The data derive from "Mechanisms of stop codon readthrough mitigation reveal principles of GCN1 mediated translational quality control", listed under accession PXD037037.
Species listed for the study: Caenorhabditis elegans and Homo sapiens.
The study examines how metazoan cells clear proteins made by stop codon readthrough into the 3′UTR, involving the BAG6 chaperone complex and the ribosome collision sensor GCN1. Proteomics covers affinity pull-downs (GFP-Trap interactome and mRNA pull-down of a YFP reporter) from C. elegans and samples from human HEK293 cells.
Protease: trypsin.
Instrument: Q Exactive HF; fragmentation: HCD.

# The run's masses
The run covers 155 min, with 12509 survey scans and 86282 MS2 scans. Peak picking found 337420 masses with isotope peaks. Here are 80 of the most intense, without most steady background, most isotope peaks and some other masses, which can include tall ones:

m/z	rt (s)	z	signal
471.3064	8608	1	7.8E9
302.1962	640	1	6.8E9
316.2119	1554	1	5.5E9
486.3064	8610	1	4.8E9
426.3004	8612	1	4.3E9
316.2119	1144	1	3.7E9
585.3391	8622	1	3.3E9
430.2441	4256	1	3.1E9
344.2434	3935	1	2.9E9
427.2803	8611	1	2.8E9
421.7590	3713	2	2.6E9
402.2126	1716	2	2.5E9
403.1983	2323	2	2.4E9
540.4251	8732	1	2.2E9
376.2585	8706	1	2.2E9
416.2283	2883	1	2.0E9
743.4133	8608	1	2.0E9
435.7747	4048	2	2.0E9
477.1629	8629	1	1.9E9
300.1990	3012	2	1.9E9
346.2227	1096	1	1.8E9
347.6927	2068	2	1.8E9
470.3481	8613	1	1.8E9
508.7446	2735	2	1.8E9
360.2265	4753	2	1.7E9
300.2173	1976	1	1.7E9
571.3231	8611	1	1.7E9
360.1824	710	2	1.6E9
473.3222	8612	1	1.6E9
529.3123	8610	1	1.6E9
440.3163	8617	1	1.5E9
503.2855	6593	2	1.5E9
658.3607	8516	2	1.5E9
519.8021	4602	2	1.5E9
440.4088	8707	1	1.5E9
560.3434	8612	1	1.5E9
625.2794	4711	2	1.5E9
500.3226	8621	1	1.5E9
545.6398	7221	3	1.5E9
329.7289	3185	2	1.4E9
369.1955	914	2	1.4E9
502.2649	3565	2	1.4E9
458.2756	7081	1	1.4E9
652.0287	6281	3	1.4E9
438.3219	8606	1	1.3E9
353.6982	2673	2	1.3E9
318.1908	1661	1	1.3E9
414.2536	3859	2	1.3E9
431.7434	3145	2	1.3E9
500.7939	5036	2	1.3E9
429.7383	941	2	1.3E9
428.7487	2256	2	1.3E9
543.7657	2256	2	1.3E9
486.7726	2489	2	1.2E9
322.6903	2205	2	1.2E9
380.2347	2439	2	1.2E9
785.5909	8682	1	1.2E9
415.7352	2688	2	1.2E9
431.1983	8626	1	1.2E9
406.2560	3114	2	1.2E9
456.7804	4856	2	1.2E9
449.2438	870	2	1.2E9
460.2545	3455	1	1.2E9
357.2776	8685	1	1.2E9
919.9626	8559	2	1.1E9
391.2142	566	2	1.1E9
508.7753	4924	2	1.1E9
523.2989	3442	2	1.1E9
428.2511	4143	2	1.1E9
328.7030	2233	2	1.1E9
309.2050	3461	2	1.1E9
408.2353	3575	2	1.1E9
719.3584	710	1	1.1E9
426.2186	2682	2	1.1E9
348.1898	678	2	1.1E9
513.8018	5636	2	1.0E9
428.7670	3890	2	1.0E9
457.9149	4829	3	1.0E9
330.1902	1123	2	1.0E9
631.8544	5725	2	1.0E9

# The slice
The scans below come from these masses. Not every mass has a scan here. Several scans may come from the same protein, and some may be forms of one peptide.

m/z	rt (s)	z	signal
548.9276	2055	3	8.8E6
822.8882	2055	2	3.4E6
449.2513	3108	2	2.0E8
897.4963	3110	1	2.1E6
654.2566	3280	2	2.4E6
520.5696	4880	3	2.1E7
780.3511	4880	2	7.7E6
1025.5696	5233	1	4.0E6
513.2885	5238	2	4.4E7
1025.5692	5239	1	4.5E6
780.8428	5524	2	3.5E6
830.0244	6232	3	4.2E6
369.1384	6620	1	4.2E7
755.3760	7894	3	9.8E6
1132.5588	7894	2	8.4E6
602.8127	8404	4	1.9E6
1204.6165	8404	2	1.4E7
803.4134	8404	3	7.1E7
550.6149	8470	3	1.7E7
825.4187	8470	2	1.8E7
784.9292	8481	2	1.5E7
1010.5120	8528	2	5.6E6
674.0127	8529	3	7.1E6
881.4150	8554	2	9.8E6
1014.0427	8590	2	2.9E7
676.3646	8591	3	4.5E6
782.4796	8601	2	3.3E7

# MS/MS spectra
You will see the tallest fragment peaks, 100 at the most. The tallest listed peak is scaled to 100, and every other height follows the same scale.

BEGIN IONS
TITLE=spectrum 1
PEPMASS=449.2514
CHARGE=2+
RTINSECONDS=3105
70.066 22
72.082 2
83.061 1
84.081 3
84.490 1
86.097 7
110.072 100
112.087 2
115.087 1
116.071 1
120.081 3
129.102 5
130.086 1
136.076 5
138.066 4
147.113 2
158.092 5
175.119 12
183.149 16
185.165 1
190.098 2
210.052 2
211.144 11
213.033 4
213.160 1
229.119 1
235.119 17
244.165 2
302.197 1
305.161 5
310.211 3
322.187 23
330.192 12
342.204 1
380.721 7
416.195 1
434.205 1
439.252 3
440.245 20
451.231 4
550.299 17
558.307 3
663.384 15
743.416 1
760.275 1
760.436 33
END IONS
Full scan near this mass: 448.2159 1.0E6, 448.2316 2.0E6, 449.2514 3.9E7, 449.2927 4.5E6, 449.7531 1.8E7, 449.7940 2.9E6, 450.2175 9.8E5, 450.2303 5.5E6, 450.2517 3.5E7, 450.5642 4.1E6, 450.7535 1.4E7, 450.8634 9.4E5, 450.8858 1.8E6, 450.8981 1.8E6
Top hit: HPLVEFR
Match probability: 99%
What each peak is: imm. H at 110.072; y6+ at 760.436; y2+ at 322.187; imm. P at 70.066; precursor-H2O++ at 440.245; b2+ at 235.119; y4+ at 550.299; int(PL-CO) at 183.149; y5+ at 663.384; y1+ at 175.119; b3-H2O+ at 330.192; int(PL) at 211.144; y6++ at 380.721; imm. L/I at 86.097; y2-NH3+ at 305.161; y1-NH3+ at 158.092; y3+ at 451.231; imm. F at 120.081; int(PLV) at 310.211; int(PLVE) at 439.252; b5-H2O+ at 558.307; imm. V at 72.082; imm. R-NH3 at 112.087; y6-NH3+ at 743.416; int(VE) at 229.119; int(LV) at 213.160; y3-NH3+ at 434.205; int(LV-CO) at 185.165; int(LVE) at 342.204

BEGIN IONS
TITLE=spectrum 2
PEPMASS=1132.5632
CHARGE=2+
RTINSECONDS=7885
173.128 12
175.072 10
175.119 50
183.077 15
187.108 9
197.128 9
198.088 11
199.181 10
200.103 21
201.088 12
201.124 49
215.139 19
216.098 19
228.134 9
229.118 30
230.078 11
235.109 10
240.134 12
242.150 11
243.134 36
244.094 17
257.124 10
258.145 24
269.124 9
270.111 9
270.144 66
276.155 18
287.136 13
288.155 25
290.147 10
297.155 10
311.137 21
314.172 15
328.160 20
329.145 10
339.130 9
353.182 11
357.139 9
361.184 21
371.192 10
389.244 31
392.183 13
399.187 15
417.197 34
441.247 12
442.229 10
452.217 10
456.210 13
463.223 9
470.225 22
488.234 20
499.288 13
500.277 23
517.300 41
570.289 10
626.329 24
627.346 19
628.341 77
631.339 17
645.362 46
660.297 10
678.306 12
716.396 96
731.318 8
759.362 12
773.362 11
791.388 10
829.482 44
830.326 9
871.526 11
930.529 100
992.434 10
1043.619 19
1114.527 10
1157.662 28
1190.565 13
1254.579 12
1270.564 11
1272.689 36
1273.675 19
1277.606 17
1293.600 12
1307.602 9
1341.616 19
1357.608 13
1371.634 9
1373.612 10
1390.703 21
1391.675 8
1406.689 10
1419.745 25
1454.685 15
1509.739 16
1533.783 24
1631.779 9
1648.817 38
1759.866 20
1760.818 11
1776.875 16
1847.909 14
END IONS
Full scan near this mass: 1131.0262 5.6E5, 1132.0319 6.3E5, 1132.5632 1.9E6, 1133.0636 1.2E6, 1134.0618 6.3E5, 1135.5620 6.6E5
Top hit: SSIEAQDNFDNITLAQQLEK
Match probability: 99%
What each peak is: y8+ at 930.529; y6+ at 716.396; y5-NH3+ at 628.341; b3-H2O+ at 270.144; int(SI) at 201.124; y5+ at 645.362; y7+ at 829.482; y4+ at 517.300; y14+ at 1648.817; int(IE) at 243.134; y11+ at 1272.689; b4+ at 417.197; y3+ at 389.244; y10+ at 1157.662; y12+ at 1419.745; b3+ at 288.155; y2-H2O+ at 258.145; y13+ at 1533.783; y4-NH3+ at 500.277; b5-H2O+ at 470.225; int(EAQ-H2O) at 311.137; int(AQ) at 200.103; b5+ at 488.234; y15-NH3+ at 1759.866; int(AQQ) at 328.160; int(IT) at 215.139; y5-H2O+ at 627.346; int(QD-CO) at 216.098; y9+ at 1043.619; y2+ at 276.155; int(QD) at 244.094; y15+ at 1776.875; int(IEA) at 314.172; b4-H2O+ at 399.187; int(EA-H2O) at 183.077; y16+ at 1847.909; y4-H2O+ at 499.288; int(SI-CO) at 173.128; int(EA) at 201.088; int(LAQQ) at 441.247; int(QLE-H2O) at 353.182; int(DN) at 230.078; int(QL) at 242.150; int(QLE) at 371.192; b2+ at 175.072; int(EAQ) at 329.145; int(QQ) at 257.124; b9+ at 992.434; int(IEAQ) at 442.229; int(IT-H2O) at 197.128; int(NI) at 228.134; y14-NH3+ at 1631.779; b7+ at 731.318

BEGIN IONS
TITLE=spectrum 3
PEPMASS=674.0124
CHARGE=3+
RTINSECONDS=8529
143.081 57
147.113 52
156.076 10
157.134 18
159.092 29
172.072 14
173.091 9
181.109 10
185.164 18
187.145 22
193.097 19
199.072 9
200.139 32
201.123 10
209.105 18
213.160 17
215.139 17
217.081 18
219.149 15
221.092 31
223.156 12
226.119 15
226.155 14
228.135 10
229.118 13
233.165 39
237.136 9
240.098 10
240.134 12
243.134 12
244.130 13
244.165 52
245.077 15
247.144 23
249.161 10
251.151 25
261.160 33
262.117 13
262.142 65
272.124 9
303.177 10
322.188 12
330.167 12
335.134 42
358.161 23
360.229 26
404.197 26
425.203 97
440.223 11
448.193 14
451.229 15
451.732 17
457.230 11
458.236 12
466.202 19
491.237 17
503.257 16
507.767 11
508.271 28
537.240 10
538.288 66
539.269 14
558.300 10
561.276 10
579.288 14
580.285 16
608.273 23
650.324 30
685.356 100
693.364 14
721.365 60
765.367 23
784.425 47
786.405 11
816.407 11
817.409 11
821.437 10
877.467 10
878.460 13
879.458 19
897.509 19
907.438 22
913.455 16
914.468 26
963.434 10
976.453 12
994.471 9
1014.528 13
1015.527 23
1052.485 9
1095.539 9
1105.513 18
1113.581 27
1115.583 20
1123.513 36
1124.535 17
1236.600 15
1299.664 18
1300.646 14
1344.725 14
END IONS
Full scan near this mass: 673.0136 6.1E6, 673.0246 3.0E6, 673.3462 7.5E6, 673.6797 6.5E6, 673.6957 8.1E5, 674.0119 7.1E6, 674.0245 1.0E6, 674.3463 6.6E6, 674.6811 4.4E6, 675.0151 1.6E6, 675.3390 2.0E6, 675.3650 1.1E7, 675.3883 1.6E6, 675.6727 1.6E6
Top hit: AAEQAHLWSELVFLYDK
Match probability: 99%
What each peak is: y5+ at 685.356; y3+ at 425.203; y4+ at 538.288; y2+ at 262.142; b7+ at 721.365; b2+ at 143.081; y1+ at 147.113; y6+ at 784.425; b10+ at 1123.513; imm. W at 159.092; y9+ at 1113.581; int(LVF) at 360.229; b6+ at 608.273; b8+ at 907.438; y7+ at 897.509; int(EQAH) at 466.202; b10-H2O+ at 1105.513; y10+ at 1299.664; a6+ at 580.285; b11+ at 1236.600; a7+ at 693.364; a3+ at 244.130; int(AHL) at 322.188; int(SEL) at 330.167; b9+ at 994.471; b3+ at 272.124

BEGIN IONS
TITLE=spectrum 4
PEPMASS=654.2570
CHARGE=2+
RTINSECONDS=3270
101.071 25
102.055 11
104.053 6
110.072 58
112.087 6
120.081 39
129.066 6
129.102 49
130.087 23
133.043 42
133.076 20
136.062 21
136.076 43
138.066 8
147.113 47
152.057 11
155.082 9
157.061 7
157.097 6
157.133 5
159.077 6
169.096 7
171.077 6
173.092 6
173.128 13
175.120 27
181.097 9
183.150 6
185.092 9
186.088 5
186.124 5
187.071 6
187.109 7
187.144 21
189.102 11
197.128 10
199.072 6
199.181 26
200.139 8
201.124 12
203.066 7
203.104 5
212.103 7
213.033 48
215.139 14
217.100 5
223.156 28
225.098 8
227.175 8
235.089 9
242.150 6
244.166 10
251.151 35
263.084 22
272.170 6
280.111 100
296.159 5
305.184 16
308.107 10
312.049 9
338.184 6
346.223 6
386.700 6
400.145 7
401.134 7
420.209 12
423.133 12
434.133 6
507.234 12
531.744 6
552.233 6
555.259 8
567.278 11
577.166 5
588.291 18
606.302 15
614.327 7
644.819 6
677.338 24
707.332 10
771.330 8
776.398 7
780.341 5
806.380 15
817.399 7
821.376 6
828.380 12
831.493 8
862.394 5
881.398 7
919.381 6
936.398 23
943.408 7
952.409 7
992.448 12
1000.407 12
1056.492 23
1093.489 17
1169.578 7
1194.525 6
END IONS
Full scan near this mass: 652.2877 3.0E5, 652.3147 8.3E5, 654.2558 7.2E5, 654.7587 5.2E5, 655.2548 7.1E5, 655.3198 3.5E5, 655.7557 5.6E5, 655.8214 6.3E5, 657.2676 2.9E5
Top hit: C(+57.02)FDNGM(+15.99)FDSAK
Match probability: 99%
What each peak is: a2+ at 280.111; y1-H2O+ at 129.102; y1+ at 147.113; a1+ at 133.043; imm. F at 120.081; y1-NH3+ at 130.087; y3+ at 305.184; y4+ at 420.209; b3+ at 423.133; y2-NH3+ at 201.124; y9+ at 1000.407; y5+ at 567.278; b2+ at 308.107; y7-CH4SO+ at 707.332; y7+ at 771.330; y2-H2O+ at 200.139; y8-CH4SO+ at 821.376; imm. M at 104.053; int(DNGM(+15.99)) at 434.133; b5-NH3+ at 577.166

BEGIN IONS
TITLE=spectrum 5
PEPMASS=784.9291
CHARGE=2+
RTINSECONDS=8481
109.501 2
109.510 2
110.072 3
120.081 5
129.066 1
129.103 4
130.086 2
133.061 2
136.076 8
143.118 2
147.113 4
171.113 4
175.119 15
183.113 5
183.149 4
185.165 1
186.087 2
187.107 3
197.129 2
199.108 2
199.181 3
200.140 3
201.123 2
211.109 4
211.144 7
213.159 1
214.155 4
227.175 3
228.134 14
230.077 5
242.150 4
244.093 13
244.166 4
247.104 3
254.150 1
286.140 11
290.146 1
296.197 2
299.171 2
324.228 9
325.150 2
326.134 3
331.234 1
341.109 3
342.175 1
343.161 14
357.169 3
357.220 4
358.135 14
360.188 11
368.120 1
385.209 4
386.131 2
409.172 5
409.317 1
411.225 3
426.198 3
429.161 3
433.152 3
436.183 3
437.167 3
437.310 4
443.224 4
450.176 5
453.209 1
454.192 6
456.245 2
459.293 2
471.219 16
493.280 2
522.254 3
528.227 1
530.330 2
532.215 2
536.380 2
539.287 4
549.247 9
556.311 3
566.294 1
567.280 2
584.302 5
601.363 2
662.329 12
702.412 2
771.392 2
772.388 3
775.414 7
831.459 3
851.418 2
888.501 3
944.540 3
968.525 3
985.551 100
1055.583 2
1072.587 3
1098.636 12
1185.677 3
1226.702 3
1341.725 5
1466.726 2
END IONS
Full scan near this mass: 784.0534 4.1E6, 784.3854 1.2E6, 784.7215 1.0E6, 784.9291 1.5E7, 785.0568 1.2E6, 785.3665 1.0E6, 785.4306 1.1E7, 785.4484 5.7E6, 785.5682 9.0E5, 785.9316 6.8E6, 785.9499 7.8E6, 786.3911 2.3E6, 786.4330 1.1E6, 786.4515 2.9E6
Top hit: LNDQLPLIIVC(+57.02)DR
Match probability: 99%
What each peak is: y8+ at 985.551; b4+ at 471.219; y1+ at 175.119; b2+ at 228.134; b3+ at 343.161; int(NDQ) at 358.135; int(DQ) at 244.093; y5+ at 662.329; y9+ at 1098.636; y4+ at 549.247; int(LPL) at 324.228; int(LP) at 211.144; y6+ at 775.414; b4-NH3+ at 454.192; y11+ at 1341.725; y3+ at 450.176; b5+ at 584.302; int(ND) at 230.077; int(LPLI) at 437.310; b2-NH3+ at 211.109; int(QL) at 242.150; int(LP-CO) at 183.149; int(QL-CO) at 214.155; a4+ at 443.224; y10+ at 1226.702; y7+ at 888.501; a5+ at 556.311; a2+ at 200.140; int(LI-CO) at 199.181; b3-NH3+ at 326.134; y3-NH3+ at 433.152; y8-NH3+ at 968.525; int(LI) at 227.175; int(PLIIV) at 536.380; b5-NH3+ at 567.280; y8++ at 493.280; b3-H2O+ at 325.150; y4-NH3+ at 532.215; b4-H2O+ at 453.209; int(IV-CO) at 185.165; b5-H2O+ at 566.294; y2+ at 290.146; int(IV) at 213.159
Looks chimeric with: GLDVIQLETAAGAAIK/2 at m/z 785.45, with y1+ at 147.113; b2+ at 171.113; b3+ at 286.140; y3+ at 331.234; b4+ at 385.209; y5+ at 459.293; y6+ at 530.330; y7+ at 601.363; y8+ at 702.412; y9+ at 831.459; y10+ at 944.540; y12+ at 1185.677

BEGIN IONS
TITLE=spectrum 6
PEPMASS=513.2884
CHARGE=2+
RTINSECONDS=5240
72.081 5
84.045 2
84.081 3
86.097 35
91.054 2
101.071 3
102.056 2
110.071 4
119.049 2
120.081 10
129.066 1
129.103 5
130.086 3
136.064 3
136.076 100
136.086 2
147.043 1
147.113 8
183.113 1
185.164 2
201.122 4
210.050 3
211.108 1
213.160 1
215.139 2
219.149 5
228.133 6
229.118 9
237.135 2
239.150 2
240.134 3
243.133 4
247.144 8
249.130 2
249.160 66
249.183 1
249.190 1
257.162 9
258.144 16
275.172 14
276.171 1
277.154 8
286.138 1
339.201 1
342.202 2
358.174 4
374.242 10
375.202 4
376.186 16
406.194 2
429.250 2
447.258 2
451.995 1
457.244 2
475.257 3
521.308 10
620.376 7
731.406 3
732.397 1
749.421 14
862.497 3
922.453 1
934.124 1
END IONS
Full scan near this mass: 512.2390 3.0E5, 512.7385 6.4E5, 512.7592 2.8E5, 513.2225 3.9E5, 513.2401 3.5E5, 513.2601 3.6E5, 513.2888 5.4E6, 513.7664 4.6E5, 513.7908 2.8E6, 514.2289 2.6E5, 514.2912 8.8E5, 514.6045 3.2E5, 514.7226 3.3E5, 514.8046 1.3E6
Top hit: YIEVFVQK
Match probability: 99%
What each peak is: imm. Y at 136.076; a2+ at 249.160; imm. L/I at 86.097; y2-NH3+ at 258.144; int(EVF) at 376.186; y6+ at 749.421; y2+ at 275.172; y4+ at 521.308; imm. F at 120.081; y3+ at 374.242; int(EV) at 229.118; y2-H2O+ at 257.162; int(VF) at 247.144; b2+ at 277.154; y1+ at 147.113; y5+ at 620.376; int(VQ) at 228.133; y1-H2O+ at 129.103; int(VF-CO) at 219.149; imm. V at 72.081; int(EVF-H2O) at 358.174; int(EV-CO) at 201.122; int(FVQ) at 375.202; int(IE) at 243.133; y7+ at 862.497; int(EVFV) at 475.257; imm. Q at 101.071; y6-H2O+ at 731.406; y1-NH3+ at 130.086; imm. K-NH3 at 84.081; b3+ at 406.194; imm. E-H2O at 84.045; int(IE-CO) at 215.139; int(IEV) at 342.202; imm. E at 102.056; int(EV-H2O) at 211.108; y6-NH3+ at 732.397

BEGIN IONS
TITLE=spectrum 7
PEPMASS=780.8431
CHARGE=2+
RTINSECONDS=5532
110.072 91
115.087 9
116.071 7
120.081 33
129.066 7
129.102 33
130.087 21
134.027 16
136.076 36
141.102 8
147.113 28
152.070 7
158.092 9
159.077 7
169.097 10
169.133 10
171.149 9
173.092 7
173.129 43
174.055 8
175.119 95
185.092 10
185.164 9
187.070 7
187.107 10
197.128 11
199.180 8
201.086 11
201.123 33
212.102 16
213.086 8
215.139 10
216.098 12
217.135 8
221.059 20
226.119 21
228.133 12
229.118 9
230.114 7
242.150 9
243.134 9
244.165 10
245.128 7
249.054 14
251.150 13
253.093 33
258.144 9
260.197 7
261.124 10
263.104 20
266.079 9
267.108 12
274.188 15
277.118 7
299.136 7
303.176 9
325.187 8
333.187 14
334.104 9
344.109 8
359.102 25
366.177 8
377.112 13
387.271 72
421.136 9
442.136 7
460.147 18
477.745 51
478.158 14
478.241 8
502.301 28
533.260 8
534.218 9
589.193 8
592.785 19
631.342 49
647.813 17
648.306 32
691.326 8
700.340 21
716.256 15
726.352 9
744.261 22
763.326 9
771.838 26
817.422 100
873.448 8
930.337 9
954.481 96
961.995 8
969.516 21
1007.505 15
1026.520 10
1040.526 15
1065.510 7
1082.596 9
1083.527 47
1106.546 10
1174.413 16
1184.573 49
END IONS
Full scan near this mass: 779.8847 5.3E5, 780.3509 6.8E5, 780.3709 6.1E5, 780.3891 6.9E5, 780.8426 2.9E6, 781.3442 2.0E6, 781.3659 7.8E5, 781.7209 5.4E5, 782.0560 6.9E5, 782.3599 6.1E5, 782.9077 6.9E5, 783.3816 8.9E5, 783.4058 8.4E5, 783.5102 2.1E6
Top hit: C(+57.02)SQ(+0.98)TEHWEDLVR
Match probability: 50%
What each peak is: y6+ at 817.422; y7+ at 954.481; y1+ at 175.119; imm. H at 110.072; y3+ at 387.271; y7++ at 477.745; y9+ at 1184.573; y5+ at 631.342; y8+ at 1083.527; int(DL-CO) at 201.123; y10-H2O++ at 648.306; y4+ at 502.301; precursor-H2O++ at 771.838; b3-H2O+ at 359.102; b6+ at 744.261; y9++ at 592.785; b4-H2O+ at 460.147; b9+ at 1174.413; y2+ at 274.188; b4+ at 478.158; b3+ at 377.112; int(EH) at 267.108; b7+ at 930.337; y1-NH3+ at 158.092; int(DL) at 229.118; y8-H2O++ at 533.260; b5-H2O+ at 589.193; y8-H2O+ at 1065.510

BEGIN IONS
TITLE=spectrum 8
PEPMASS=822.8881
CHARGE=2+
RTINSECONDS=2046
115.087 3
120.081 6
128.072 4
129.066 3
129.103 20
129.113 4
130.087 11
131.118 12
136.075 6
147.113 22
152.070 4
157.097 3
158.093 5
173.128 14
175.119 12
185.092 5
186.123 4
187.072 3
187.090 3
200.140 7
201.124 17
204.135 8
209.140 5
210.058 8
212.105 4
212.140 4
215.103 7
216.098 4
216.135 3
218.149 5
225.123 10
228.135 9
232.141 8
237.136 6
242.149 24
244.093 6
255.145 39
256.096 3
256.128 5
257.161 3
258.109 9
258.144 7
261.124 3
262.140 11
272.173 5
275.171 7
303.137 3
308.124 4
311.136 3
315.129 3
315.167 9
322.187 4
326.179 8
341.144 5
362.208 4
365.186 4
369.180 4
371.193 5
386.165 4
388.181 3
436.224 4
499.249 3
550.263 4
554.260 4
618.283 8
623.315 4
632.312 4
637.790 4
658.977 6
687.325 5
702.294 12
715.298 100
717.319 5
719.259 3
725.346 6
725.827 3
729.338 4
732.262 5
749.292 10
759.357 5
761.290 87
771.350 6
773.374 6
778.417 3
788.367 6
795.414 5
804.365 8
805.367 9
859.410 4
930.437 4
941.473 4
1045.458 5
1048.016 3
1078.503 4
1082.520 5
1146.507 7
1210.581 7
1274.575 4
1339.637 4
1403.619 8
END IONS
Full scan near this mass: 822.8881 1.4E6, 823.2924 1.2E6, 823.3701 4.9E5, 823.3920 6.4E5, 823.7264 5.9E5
Top hit: IQEGATDAATHNAM(+15.99)AK
Match probability: 99%
What each peak is: b2+ at 242.149; y1+ at 147.113; y1-H2O+ at 129.103; y2-NH3+ at 201.124; y1-NH3+ at 130.087; b2-NH3+ at 225.123; y14+ at 1403.619; y2-H2O+ at 200.140; y11+ at 1146.507; y13-CH4SO+ at 1210.581; y7-NH3+ at 771.350; y7+ at 788.367; y6+ at 687.325; b3+ at 371.193; y11-CH4SO+ at 1082.520; y2+ at 218.149; y10+ at 1045.458; y4+ at 436.224; y13+ at 1274.575; y13++ at 637.790; y9+ at 930.437; y8+ at 859.410; y3+ at 365.186; y5+ at 550.263; b5+ at 499.249

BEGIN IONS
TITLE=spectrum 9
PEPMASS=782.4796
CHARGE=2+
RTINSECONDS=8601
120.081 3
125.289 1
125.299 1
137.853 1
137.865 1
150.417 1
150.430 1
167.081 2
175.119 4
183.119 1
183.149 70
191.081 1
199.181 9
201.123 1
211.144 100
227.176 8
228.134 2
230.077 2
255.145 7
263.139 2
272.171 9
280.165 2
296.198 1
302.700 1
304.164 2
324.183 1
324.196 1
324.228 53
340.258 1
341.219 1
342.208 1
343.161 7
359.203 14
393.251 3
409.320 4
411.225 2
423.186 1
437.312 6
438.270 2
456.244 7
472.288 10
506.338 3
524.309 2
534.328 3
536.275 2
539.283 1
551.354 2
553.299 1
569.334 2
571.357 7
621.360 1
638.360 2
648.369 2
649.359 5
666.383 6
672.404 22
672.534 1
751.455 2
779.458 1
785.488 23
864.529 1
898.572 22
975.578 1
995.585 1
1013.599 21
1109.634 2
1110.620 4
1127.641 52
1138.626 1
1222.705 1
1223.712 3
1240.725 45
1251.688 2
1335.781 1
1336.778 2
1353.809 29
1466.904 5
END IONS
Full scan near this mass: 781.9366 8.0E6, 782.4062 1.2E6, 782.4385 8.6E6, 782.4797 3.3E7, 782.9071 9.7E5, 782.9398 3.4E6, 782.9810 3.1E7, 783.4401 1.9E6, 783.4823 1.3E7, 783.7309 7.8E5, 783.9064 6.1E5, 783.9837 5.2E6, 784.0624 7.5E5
Top hit: PLLLNDLLTVLSPR
Match probability: 99%
What each peak is: b2+ at 211.144; a2+ at 183.149; b3+ at 324.228; y10+ at 1127.641; y11+ at 1240.725; y12+ at 1353.809; y7+ at 785.488; y6+ at 672.404; y8+ at 898.572; y9+ at 1013.599; y3+ at 359.203; y4+ at 472.288; y2+ at 272.171; int(LL-CO) at 199.181; int(LL) at 227.176; y5+ at 571.357; int(LND) at 343.161; y2-NH3+ at 255.145; int(LLND) at 456.244; b6+ at 666.383; b4+ at 437.312; y13+ at 1466.904; b6-NH3+ at 649.359; a4+ at 409.320; y1+ at 175.119; y10-NH3+ at 1110.620; y7++ at 393.251; b5-NH3+ at 534.328; int(LN) at 228.134; y12-NH3+ at 1336.778; int(ND) at 230.077; y10-H2O+ at 1109.634; b5+ at 551.354; b6-H2O+ at 648.369; int(TV) at 201.123; int(LLL) at 340.258; y11-H2O+ at 1222.705; y9-H2O+ at 995.585; int(LLN) at 341.219

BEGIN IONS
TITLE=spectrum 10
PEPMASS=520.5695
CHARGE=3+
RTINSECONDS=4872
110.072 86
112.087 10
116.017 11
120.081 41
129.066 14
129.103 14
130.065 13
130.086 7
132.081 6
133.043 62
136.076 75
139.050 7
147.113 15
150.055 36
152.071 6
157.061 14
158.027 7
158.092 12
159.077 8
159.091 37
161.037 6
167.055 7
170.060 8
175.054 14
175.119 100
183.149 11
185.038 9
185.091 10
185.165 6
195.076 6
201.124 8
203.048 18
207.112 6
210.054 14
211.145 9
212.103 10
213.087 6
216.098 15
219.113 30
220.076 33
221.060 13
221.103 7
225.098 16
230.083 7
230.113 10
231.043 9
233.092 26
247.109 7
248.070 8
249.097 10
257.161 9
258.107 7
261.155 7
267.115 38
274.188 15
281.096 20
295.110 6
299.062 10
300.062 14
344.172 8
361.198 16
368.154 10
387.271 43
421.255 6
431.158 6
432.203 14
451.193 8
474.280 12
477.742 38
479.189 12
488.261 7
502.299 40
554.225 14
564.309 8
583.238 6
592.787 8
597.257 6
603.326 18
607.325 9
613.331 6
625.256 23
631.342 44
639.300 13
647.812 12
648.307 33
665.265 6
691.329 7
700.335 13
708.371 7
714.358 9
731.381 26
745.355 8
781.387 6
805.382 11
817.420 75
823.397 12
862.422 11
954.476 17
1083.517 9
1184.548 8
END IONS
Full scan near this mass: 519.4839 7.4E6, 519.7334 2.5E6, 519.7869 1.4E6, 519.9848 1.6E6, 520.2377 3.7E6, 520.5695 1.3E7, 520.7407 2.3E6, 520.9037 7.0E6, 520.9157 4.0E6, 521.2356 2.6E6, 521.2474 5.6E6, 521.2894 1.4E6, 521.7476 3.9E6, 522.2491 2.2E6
Top hit: C(+57.02)SQTEHWEDLVR
Match probability: 99%
What each peak is: y1+ at 175.119; imm. H at 110.072; y6+ at 817.420; a1+ at 133.043; y5+ at 631.342; y3+ at 387.271; y4+ at 502.299; y7++ at 477.742; imm. W at 159.091; y10-NH3++ at 648.307; a2+ at 220.076; y7+ at 954.476; y2+ at 274.188; int(SQ) at 216.098; y11++ at 700.335; y10-H2O++ at 647.812; y1-NH3+ at 158.092; int(TEH) at 368.154; int(QT) at 230.113; imm. R-NH3 at 112.087; int(QT-H2O) at 212.103; y8+ at 1083.517; y2-NH3+ at 257.161; y9++ at 592.787; b2+ at 248.070; y11-H2O++ at 691.329; y5-H2O+ at 613.331; int(WED) at 431.158

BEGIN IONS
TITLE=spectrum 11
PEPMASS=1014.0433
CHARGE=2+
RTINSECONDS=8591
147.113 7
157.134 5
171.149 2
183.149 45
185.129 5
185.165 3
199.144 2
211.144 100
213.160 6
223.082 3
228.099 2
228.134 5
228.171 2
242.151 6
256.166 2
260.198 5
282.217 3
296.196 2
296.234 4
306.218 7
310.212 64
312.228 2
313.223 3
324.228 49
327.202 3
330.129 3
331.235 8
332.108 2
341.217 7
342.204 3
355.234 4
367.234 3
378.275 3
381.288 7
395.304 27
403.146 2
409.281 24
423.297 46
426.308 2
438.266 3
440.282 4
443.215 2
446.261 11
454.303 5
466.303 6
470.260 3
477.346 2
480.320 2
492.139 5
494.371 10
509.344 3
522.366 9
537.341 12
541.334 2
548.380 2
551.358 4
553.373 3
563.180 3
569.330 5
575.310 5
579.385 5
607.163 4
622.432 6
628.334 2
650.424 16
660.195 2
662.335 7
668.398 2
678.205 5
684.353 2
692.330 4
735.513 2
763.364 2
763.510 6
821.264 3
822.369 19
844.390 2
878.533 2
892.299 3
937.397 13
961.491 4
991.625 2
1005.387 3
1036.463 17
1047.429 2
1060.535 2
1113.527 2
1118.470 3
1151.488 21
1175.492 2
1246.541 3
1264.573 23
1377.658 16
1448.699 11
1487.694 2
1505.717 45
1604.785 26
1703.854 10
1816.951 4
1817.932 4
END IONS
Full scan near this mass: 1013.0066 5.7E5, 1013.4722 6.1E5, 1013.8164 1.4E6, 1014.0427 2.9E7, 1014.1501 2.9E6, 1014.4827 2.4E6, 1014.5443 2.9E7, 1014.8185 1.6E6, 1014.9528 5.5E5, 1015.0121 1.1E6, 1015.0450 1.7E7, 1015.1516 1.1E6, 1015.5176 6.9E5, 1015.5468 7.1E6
Top hit: LPIVVGALLDVDC(+57.02)SEDAIK
Match probability: 99%
What each peak is: b2+ at 211.144; int(PIV) at 310.212; b3+ at 324.228; b4+ at 423.297; y14+ at 1505.717; a2+ at 183.149; a4+ at 395.304; y15+ at 1604.785; int(PIVV) at 409.281; y11+ at 1264.573; y10+ at 1151.488; y7+ at 822.369; y9+ at 1036.463; y12+ at 1377.658; b7+ at 650.424; y8+ at 937.397; int(PIVVGA) at 537.341; y13+ at 1448.699; y4+ at 446.261; y16+ at 1703.854; a5+ at 494.371; b5+ at 522.366; y3+ at 331.235; y6+ at 662.335; b3-H2O+ at 306.218; y1+ at 147.113; int(VGAL) at 341.217; a7+ at 622.432; int(GAL) at 242.151; int(PIVVG) at 466.303; int(IV) at 213.160; b8+ at 763.510; y2+ at 260.198; int(AL) at 185.129; b6+ at 579.385; int(AL-CO) at 157.134; int(VGA) at 228.134; y5+ at 575.310; int(DC(+57.02)SE) at 492.139; y17+ at 1816.951; a3+ at 296.234; int(GALL) at 355.234; int(VVGA) at 327.202; y3-H2O+ at 313.223; int(IV-CO) at 185.165; int(LLD) at 342.204; int(DVD) at 330.129; int(SEDA) at 403.146; int(VVG) at 256.166; b10+ at 991.625; a8+ at 735.513; int(VV-CO) at 171.149; int(LDVD) at 443.215; int(VV) at 199.144; int(SED) at 332.108; y14-H2O+ at 1487.694; int(IVV) at 312.228

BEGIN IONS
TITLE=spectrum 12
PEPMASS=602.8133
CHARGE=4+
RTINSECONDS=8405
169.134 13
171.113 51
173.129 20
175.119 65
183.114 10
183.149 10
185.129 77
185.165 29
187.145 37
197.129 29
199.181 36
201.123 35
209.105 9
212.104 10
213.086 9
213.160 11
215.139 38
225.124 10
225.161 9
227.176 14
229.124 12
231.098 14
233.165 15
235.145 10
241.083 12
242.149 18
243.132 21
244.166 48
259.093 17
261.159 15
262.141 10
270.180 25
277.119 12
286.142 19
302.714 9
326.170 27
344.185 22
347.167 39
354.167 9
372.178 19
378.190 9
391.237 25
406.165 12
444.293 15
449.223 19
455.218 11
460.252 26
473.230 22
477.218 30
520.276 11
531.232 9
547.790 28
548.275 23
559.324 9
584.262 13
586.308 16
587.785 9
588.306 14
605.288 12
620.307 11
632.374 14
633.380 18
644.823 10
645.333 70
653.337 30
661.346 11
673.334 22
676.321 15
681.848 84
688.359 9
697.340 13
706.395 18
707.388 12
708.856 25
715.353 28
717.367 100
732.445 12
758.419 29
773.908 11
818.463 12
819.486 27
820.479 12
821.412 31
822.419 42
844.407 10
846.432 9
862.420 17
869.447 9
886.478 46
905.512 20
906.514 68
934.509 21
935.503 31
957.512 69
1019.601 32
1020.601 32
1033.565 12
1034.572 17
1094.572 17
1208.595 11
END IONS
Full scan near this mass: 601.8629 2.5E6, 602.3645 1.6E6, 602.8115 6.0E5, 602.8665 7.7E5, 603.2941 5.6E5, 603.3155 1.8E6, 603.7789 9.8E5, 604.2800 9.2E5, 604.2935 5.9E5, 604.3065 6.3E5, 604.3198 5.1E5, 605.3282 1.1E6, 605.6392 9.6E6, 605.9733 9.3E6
Top hit: LTELEEFIAGPNHAQIGQIGDR
Match probability: 99%
What each peak is: y14++ at 717.367; y13++ at 681.848; int(IA) at 185.129; y6+ at 645.333; y9+ at 957.512; y1+ at 175.119; int(IG) at 171.113; y8+ at 886.478; y3+ at 347.167; b2+ at 215.139; a2+ at 187.145; y12++ at 653.337; b2-H2O+ at 197.129; y7+ at 758.419; y10++ at 547.790; b6+ at 715.353; b3-H2O+ at 326.170; y4+ at 460.252; y14-NH3++ at 708.856; y13-NH3++ at 673.334; b3+ at 344.185; int(IGD) at 286.142; int(ELE) at 372.178; int(QI) at 242.149; y10+ at 1094.572; int(EE) at 259.093; b7+ at 862.420; b5+ at 586.308; int(FI) at 261.159; int(FI-CO) at 233.165; int(TE) at 231.098; y5+ at 588.306; b6-H2O+ at 697.340; int(EF) at 277.119; int(EE-H2O) at 241.083; int(PNHAQI) at 661.346; y15++ at 773.908; b7-H2O+ at 844.407; y12-NH3++ at 644.823; int(PN) at 212.104; int(TE-H2O) at 213.086; int(HA) at 209.105; int(ELE-H2O) at 354.167; y8-NH3+ at 869.447

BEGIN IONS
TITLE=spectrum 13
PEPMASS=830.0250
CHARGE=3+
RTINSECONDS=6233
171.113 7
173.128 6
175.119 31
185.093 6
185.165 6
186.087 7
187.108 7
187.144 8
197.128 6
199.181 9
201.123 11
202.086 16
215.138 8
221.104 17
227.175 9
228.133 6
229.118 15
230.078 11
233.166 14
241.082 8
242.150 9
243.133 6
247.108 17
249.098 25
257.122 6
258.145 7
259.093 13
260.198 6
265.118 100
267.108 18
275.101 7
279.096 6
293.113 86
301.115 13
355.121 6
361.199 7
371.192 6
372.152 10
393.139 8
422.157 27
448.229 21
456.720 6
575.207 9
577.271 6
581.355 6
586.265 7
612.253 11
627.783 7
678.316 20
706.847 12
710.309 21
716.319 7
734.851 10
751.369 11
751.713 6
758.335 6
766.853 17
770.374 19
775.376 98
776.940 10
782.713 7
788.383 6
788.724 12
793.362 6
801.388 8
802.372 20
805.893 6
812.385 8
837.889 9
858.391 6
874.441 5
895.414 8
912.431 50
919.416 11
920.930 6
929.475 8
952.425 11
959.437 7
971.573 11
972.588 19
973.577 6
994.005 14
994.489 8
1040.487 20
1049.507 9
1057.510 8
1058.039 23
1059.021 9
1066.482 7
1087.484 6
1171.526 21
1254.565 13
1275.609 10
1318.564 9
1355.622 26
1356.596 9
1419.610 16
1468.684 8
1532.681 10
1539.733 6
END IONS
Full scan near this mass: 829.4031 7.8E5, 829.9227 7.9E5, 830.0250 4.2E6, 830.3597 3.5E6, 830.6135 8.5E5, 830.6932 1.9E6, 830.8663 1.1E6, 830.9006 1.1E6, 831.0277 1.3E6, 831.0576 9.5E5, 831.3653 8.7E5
Top hit: YEEYDNAALTM(+15.99)MQHPTESWR
Match probability: 98%
What each peak is: a2+ at 265.118; y6+ at 775.376; b2+ at 293.113; y7+ at 912.431; y1+ at 175.119; b3+ at 422.157; y11-CH4SO+ at 1355.622; y9+ at 1171.526; y11++ at 710.309; y3+ at 448.229; y5+ at 678.316; y13++ at 802.372; y8+ at 1040.487; y13-CH4SO++ at 770.374; y12++ at 766.853; y11+ at 1419.610; y10-CH4SO+ at 1254.565; int(DNA) at 301.115; int(EE) at 259.093; int(DN) at 230.078; y16++ at 952.425; y12+ at 1532.681; y12-CH4SO++ at 734.851; int(DNAA) at 372.152; y10+ at 1318.564; y14++ at 837.889; int(EE-H2O) at 241.082; int(LT) at 215.138; y7-NH3+ at 895.414; int(YDN) at 393.139; int(LT-CO) at 187.144; y9++ at 586.265; b2-H2O+ at 275.101; int(NA) at 186.087; y2+ at 361.199; int(LT-H2O) at 197.128; y14-CH4SO++ at 805.893; int(YD) at 279.096; y7++ at 456.720; y13-CH4SO+ at 1539.733; int(NAA) at 257.122; y4+ at 577.271; y13-H2O++ at 793.362

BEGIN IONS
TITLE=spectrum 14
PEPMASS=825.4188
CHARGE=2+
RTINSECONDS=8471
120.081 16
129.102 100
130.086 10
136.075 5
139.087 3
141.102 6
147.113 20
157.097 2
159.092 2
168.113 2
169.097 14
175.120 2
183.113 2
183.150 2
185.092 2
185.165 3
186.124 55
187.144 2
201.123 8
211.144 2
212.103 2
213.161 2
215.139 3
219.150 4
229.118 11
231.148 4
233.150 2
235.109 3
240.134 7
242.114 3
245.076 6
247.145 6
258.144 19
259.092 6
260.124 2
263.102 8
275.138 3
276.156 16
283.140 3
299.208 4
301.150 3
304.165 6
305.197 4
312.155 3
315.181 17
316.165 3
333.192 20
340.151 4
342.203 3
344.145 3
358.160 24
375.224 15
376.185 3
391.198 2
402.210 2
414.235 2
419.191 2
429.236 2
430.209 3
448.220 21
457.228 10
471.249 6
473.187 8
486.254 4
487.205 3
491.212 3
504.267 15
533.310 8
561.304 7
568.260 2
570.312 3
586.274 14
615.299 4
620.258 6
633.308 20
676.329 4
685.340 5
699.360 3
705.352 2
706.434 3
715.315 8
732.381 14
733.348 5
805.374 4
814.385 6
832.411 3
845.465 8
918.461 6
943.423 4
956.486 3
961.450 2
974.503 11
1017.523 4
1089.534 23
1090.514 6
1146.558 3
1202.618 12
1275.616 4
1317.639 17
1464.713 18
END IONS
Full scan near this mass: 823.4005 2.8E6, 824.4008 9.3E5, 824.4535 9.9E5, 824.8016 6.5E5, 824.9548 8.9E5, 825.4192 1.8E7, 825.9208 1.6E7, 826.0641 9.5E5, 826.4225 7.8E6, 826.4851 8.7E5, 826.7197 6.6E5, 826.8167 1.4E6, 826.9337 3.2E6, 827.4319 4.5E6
Top hit: GKFDIDELVEEVEK
Match probability: 99%
What each peak is: y1-H2O+ at 129.102; b2+ at 186.124; int(IDE) at 358.160; y9+ at 1089.534; b4+ at 448.220; b3+ at 333.192; y5+ at 633.308; y1+ at 147.113; y2-H2O+ at 258.144; y12+ at 1464.713; b3-H2O+ at 315.181; y11+ at 1317.639; imm. F at 120.081; y2+ at 276.156; y4+ at 504.267; y3+ at 375.224; b2-NH3+ at 169.097; y6+ at 732.381; y10+ at 1202.618; int(DI) at 229.118; y8+ at 974.503; y1-NH3+ at 130.086; int(DELV) at 457.228; int(FD) at 263.102; y7+ at 845.465; int(DI-CO) at 201.123; int(DIDE) at 473.187; a5+ at 533.310; b5+ at 561.304; int(EE) at 259.092; int(IDEL) at 471.249; int(DE) at 245.076; b8+ at 918.461; b11+ at 1275.616; b6+ at 676.329; y5-H2O+ at 615.299; y4-H2O+ at 486.254; a3+ at 305.197; int(IDE-H2O) at 340.151; b9+ at 1017.523; b7+ at 805.374; int(EEVE) at 487.205; b4-H2O+ at 430.209; y8-H2O+ at 956.486; int(LV-CO) at 185.165; int(ELV) at 342.203; int(DID) at 344.145; int(FDI) at 376.185; int(FD-CO) at 235.109; b3-NH3+ at 316.165; int(FDID) at 491.212; int(KFD) at 391.198; b2-H2O+ at 168.113; int(LV) at 213.161

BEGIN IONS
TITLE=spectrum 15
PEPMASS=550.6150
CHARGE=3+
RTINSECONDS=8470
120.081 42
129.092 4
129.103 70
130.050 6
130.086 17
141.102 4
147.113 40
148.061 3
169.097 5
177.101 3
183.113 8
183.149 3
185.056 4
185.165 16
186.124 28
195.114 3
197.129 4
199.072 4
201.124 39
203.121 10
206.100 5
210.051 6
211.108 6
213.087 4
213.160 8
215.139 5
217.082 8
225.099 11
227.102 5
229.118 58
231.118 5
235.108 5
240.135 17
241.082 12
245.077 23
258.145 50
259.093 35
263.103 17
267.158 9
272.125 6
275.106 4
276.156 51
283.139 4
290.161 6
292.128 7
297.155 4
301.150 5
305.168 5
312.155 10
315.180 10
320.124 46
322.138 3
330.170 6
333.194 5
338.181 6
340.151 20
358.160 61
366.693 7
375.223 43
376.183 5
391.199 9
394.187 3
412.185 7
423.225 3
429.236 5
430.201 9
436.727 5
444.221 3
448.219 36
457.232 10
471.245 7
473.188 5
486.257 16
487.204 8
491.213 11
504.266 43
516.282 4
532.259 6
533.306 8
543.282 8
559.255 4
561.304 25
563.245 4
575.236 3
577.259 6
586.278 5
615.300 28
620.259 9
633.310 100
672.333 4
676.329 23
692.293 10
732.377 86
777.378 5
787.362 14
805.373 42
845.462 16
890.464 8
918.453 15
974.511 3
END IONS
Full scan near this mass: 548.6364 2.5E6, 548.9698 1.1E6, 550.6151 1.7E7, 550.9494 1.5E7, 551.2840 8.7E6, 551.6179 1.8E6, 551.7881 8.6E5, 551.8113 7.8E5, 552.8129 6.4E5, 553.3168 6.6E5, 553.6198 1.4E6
The same neutral mass as scan 14, at another charge and at about the same time. Shared peaks include scan 14's y1+, y2+, y3+, y4+, y5+, y6+, y7+ and y8+.
Top hit: GKFDIDELVEEVEK
Match probability: 99%
What each peak is: y5+ at 633.310; y6+ at 732.377; y1-H2O+ at 129.103; int(IDE) at 358.160; int(DI) at 229.118; y2+ at 276.156; y2-H2O+ at 258.145; y4+ at 504.266; y3+ at 375.223; b7+ at 805.373; imm. F at 120.081; y1+ at 147.113; int(DI-CO) at 201.124; b4+ at 448.219; int(EE) at 259.093; b2+ at 186.124; y5-H2O+ at 615.300; b5+ at 561.304; b6+ at 676.329; int(DE) at 245.077; int(IDE-H2O) at 340.151; int(FD) at 263.103; y1-NH3+ at 130.086; int(LV-CO) at 185.165; y4-H2O+ at 486.257; y7+ at 845.462; b8+ at 918.453; b7-H2O+ at 787.362; int(EE-H2O) at 241.082; int(FDID) at 491.213; b3-H2O+ at 315.180; int(DELV) at 457.232; int(KFD) at 391.199; int(EEVE) at 487.204; a8+ at 890.464; a5+ at 533.306; int(DE-CO) at 217.082; int(LV) at 213.160; int(IDEL) at 471.245; y6++ at 366.693; int(FD-CO) at 235.108; b3+ at 333.194; a7+ at 777.378; b2-NH3+ at 169.097; int(DIDE) at 473.188; y8+ at 974.511; b7-H2O++ at 394.187

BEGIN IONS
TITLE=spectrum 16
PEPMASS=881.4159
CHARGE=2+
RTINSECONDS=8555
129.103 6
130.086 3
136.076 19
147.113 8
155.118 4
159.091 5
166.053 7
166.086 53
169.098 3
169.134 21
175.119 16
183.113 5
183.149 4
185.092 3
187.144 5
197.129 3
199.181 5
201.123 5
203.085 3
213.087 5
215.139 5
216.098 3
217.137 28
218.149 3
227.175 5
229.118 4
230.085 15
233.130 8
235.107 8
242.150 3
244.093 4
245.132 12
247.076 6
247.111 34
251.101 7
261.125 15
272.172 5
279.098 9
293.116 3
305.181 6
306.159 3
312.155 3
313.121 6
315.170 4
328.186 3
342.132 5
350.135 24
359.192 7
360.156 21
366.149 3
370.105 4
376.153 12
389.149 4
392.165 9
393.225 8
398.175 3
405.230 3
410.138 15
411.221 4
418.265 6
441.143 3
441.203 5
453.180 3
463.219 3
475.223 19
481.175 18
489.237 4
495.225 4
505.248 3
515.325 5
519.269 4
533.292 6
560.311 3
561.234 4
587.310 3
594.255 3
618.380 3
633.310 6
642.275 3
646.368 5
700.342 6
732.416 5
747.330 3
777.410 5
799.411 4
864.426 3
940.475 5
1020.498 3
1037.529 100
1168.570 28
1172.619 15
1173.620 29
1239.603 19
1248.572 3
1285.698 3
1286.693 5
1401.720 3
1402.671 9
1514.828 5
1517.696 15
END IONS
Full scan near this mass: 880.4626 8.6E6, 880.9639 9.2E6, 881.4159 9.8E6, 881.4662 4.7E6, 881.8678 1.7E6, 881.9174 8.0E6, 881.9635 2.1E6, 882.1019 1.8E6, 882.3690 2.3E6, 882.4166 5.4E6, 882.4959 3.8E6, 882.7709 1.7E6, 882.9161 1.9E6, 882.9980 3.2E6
Top hit: IMDYAMPYMIQVMR
Match probability: 99%
What each peak is: y8+ at 1037.529; a2+ at 217.137; y9+ at 1168.570; int(DYA) at 350.135; b3+ at 360.156; imm. Y at 136.076; y10+ at 1239.603; int(MDYA) at 481.175; y1+ at 175.119; int(MDY) at 410.138; y12+ at 1517.696; b2+ at 245.132; y11+ at 1402.671; int(MPY) at 392.165; y4+ at 533.292; int(PYMIQ) at 633.310; y7+ at 940.475; y5+ at 646.368; y6+ at 777.410; y8++ at 519.269; y8-NH3+ at 1020.498; int(PYMI) at 505.248; b5+ at 594.255; y3+ at 405.230; y2+ at 306.159; int(YAM) at 366.149

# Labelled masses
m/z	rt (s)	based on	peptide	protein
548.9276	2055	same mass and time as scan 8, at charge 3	IQEGATDAATHNAM(+15.99)AK	chc-1
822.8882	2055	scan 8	IQEGATDAATHNAM(+15.99)AK	chc-1
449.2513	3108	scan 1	HPLVEFR	chc-1
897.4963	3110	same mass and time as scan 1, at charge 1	HPLVEFR	chc-1
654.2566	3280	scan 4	C(+57.02)FDNGM(+15.99)FDSAK	chc-1
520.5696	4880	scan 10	C(+57.02)SQTEHWEDLVR	chc-1
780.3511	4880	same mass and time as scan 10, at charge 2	C(+57.02)SQTEHWEDLVR	chc-1
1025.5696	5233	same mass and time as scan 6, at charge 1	YIEVFVQK	chc-1
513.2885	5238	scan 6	YIEVFVQK	chc-1
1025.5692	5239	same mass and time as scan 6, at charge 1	YIEVFVQK	chc-1
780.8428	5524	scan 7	C(+57.02)SQ(+0.98)TEHWEDLVR (uncertain)	chc-1, if the peptide is right
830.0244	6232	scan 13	YEEYDNAALTM(+15.99)MQHPTESWR	chc-1
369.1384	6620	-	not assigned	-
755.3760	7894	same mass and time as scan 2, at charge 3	SSIEAQDNFDNITLAQQLEK	chc-1
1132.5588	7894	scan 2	SSIEAQDNFDNITLAQQLEK	chc-1
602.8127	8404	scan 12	LTELEEFIAGPNHAQIGQIGDR	chc-1
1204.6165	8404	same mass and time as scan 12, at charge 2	LTELEEFIAGPNHAQIGQIGDR	chc-1
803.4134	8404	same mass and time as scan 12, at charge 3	LTELEEFIAGPNHAQIGQIGDR	chc-1
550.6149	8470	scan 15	GKFDIDELVEEVEK	chc-1
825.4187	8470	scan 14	GKFDIDELVEEVEK	chc-1
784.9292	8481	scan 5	LNDQLPLIIVC(+57.02)DR	chc-1
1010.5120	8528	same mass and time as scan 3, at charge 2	AAEQAHLWSELVFLYDK	chc-1
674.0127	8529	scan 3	AAEQAHLWSELVFLYDK	chc-1
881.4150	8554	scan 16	IMDYAMPYMIQVMR	chc-1
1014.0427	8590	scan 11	LPIVVGALLDVDC(+57.02)SEDAIK	chc-1
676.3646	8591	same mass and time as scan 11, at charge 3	LPIVVGALLDVDC(+57.02)SEDAIK	chc-1
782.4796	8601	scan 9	PLLLNDLLTVLSPR	chc-1

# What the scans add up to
- Scans 1, 2, 3, 4, 5, 6, 8, 9, 10, 11, 12, 13, 14, 15 and 16: 14 peptides of Probable clathrin heavy chain 1 (chc-1, P34574). These scans cover residues 770-782, 801-808, 814-832, 840-853, 868-883, 1146-1157, 1185-1217, 1353-1389, 1418-1431, 1484-1510 and 1593-1606 of its 1681 residues. Scan 7 may belong here too.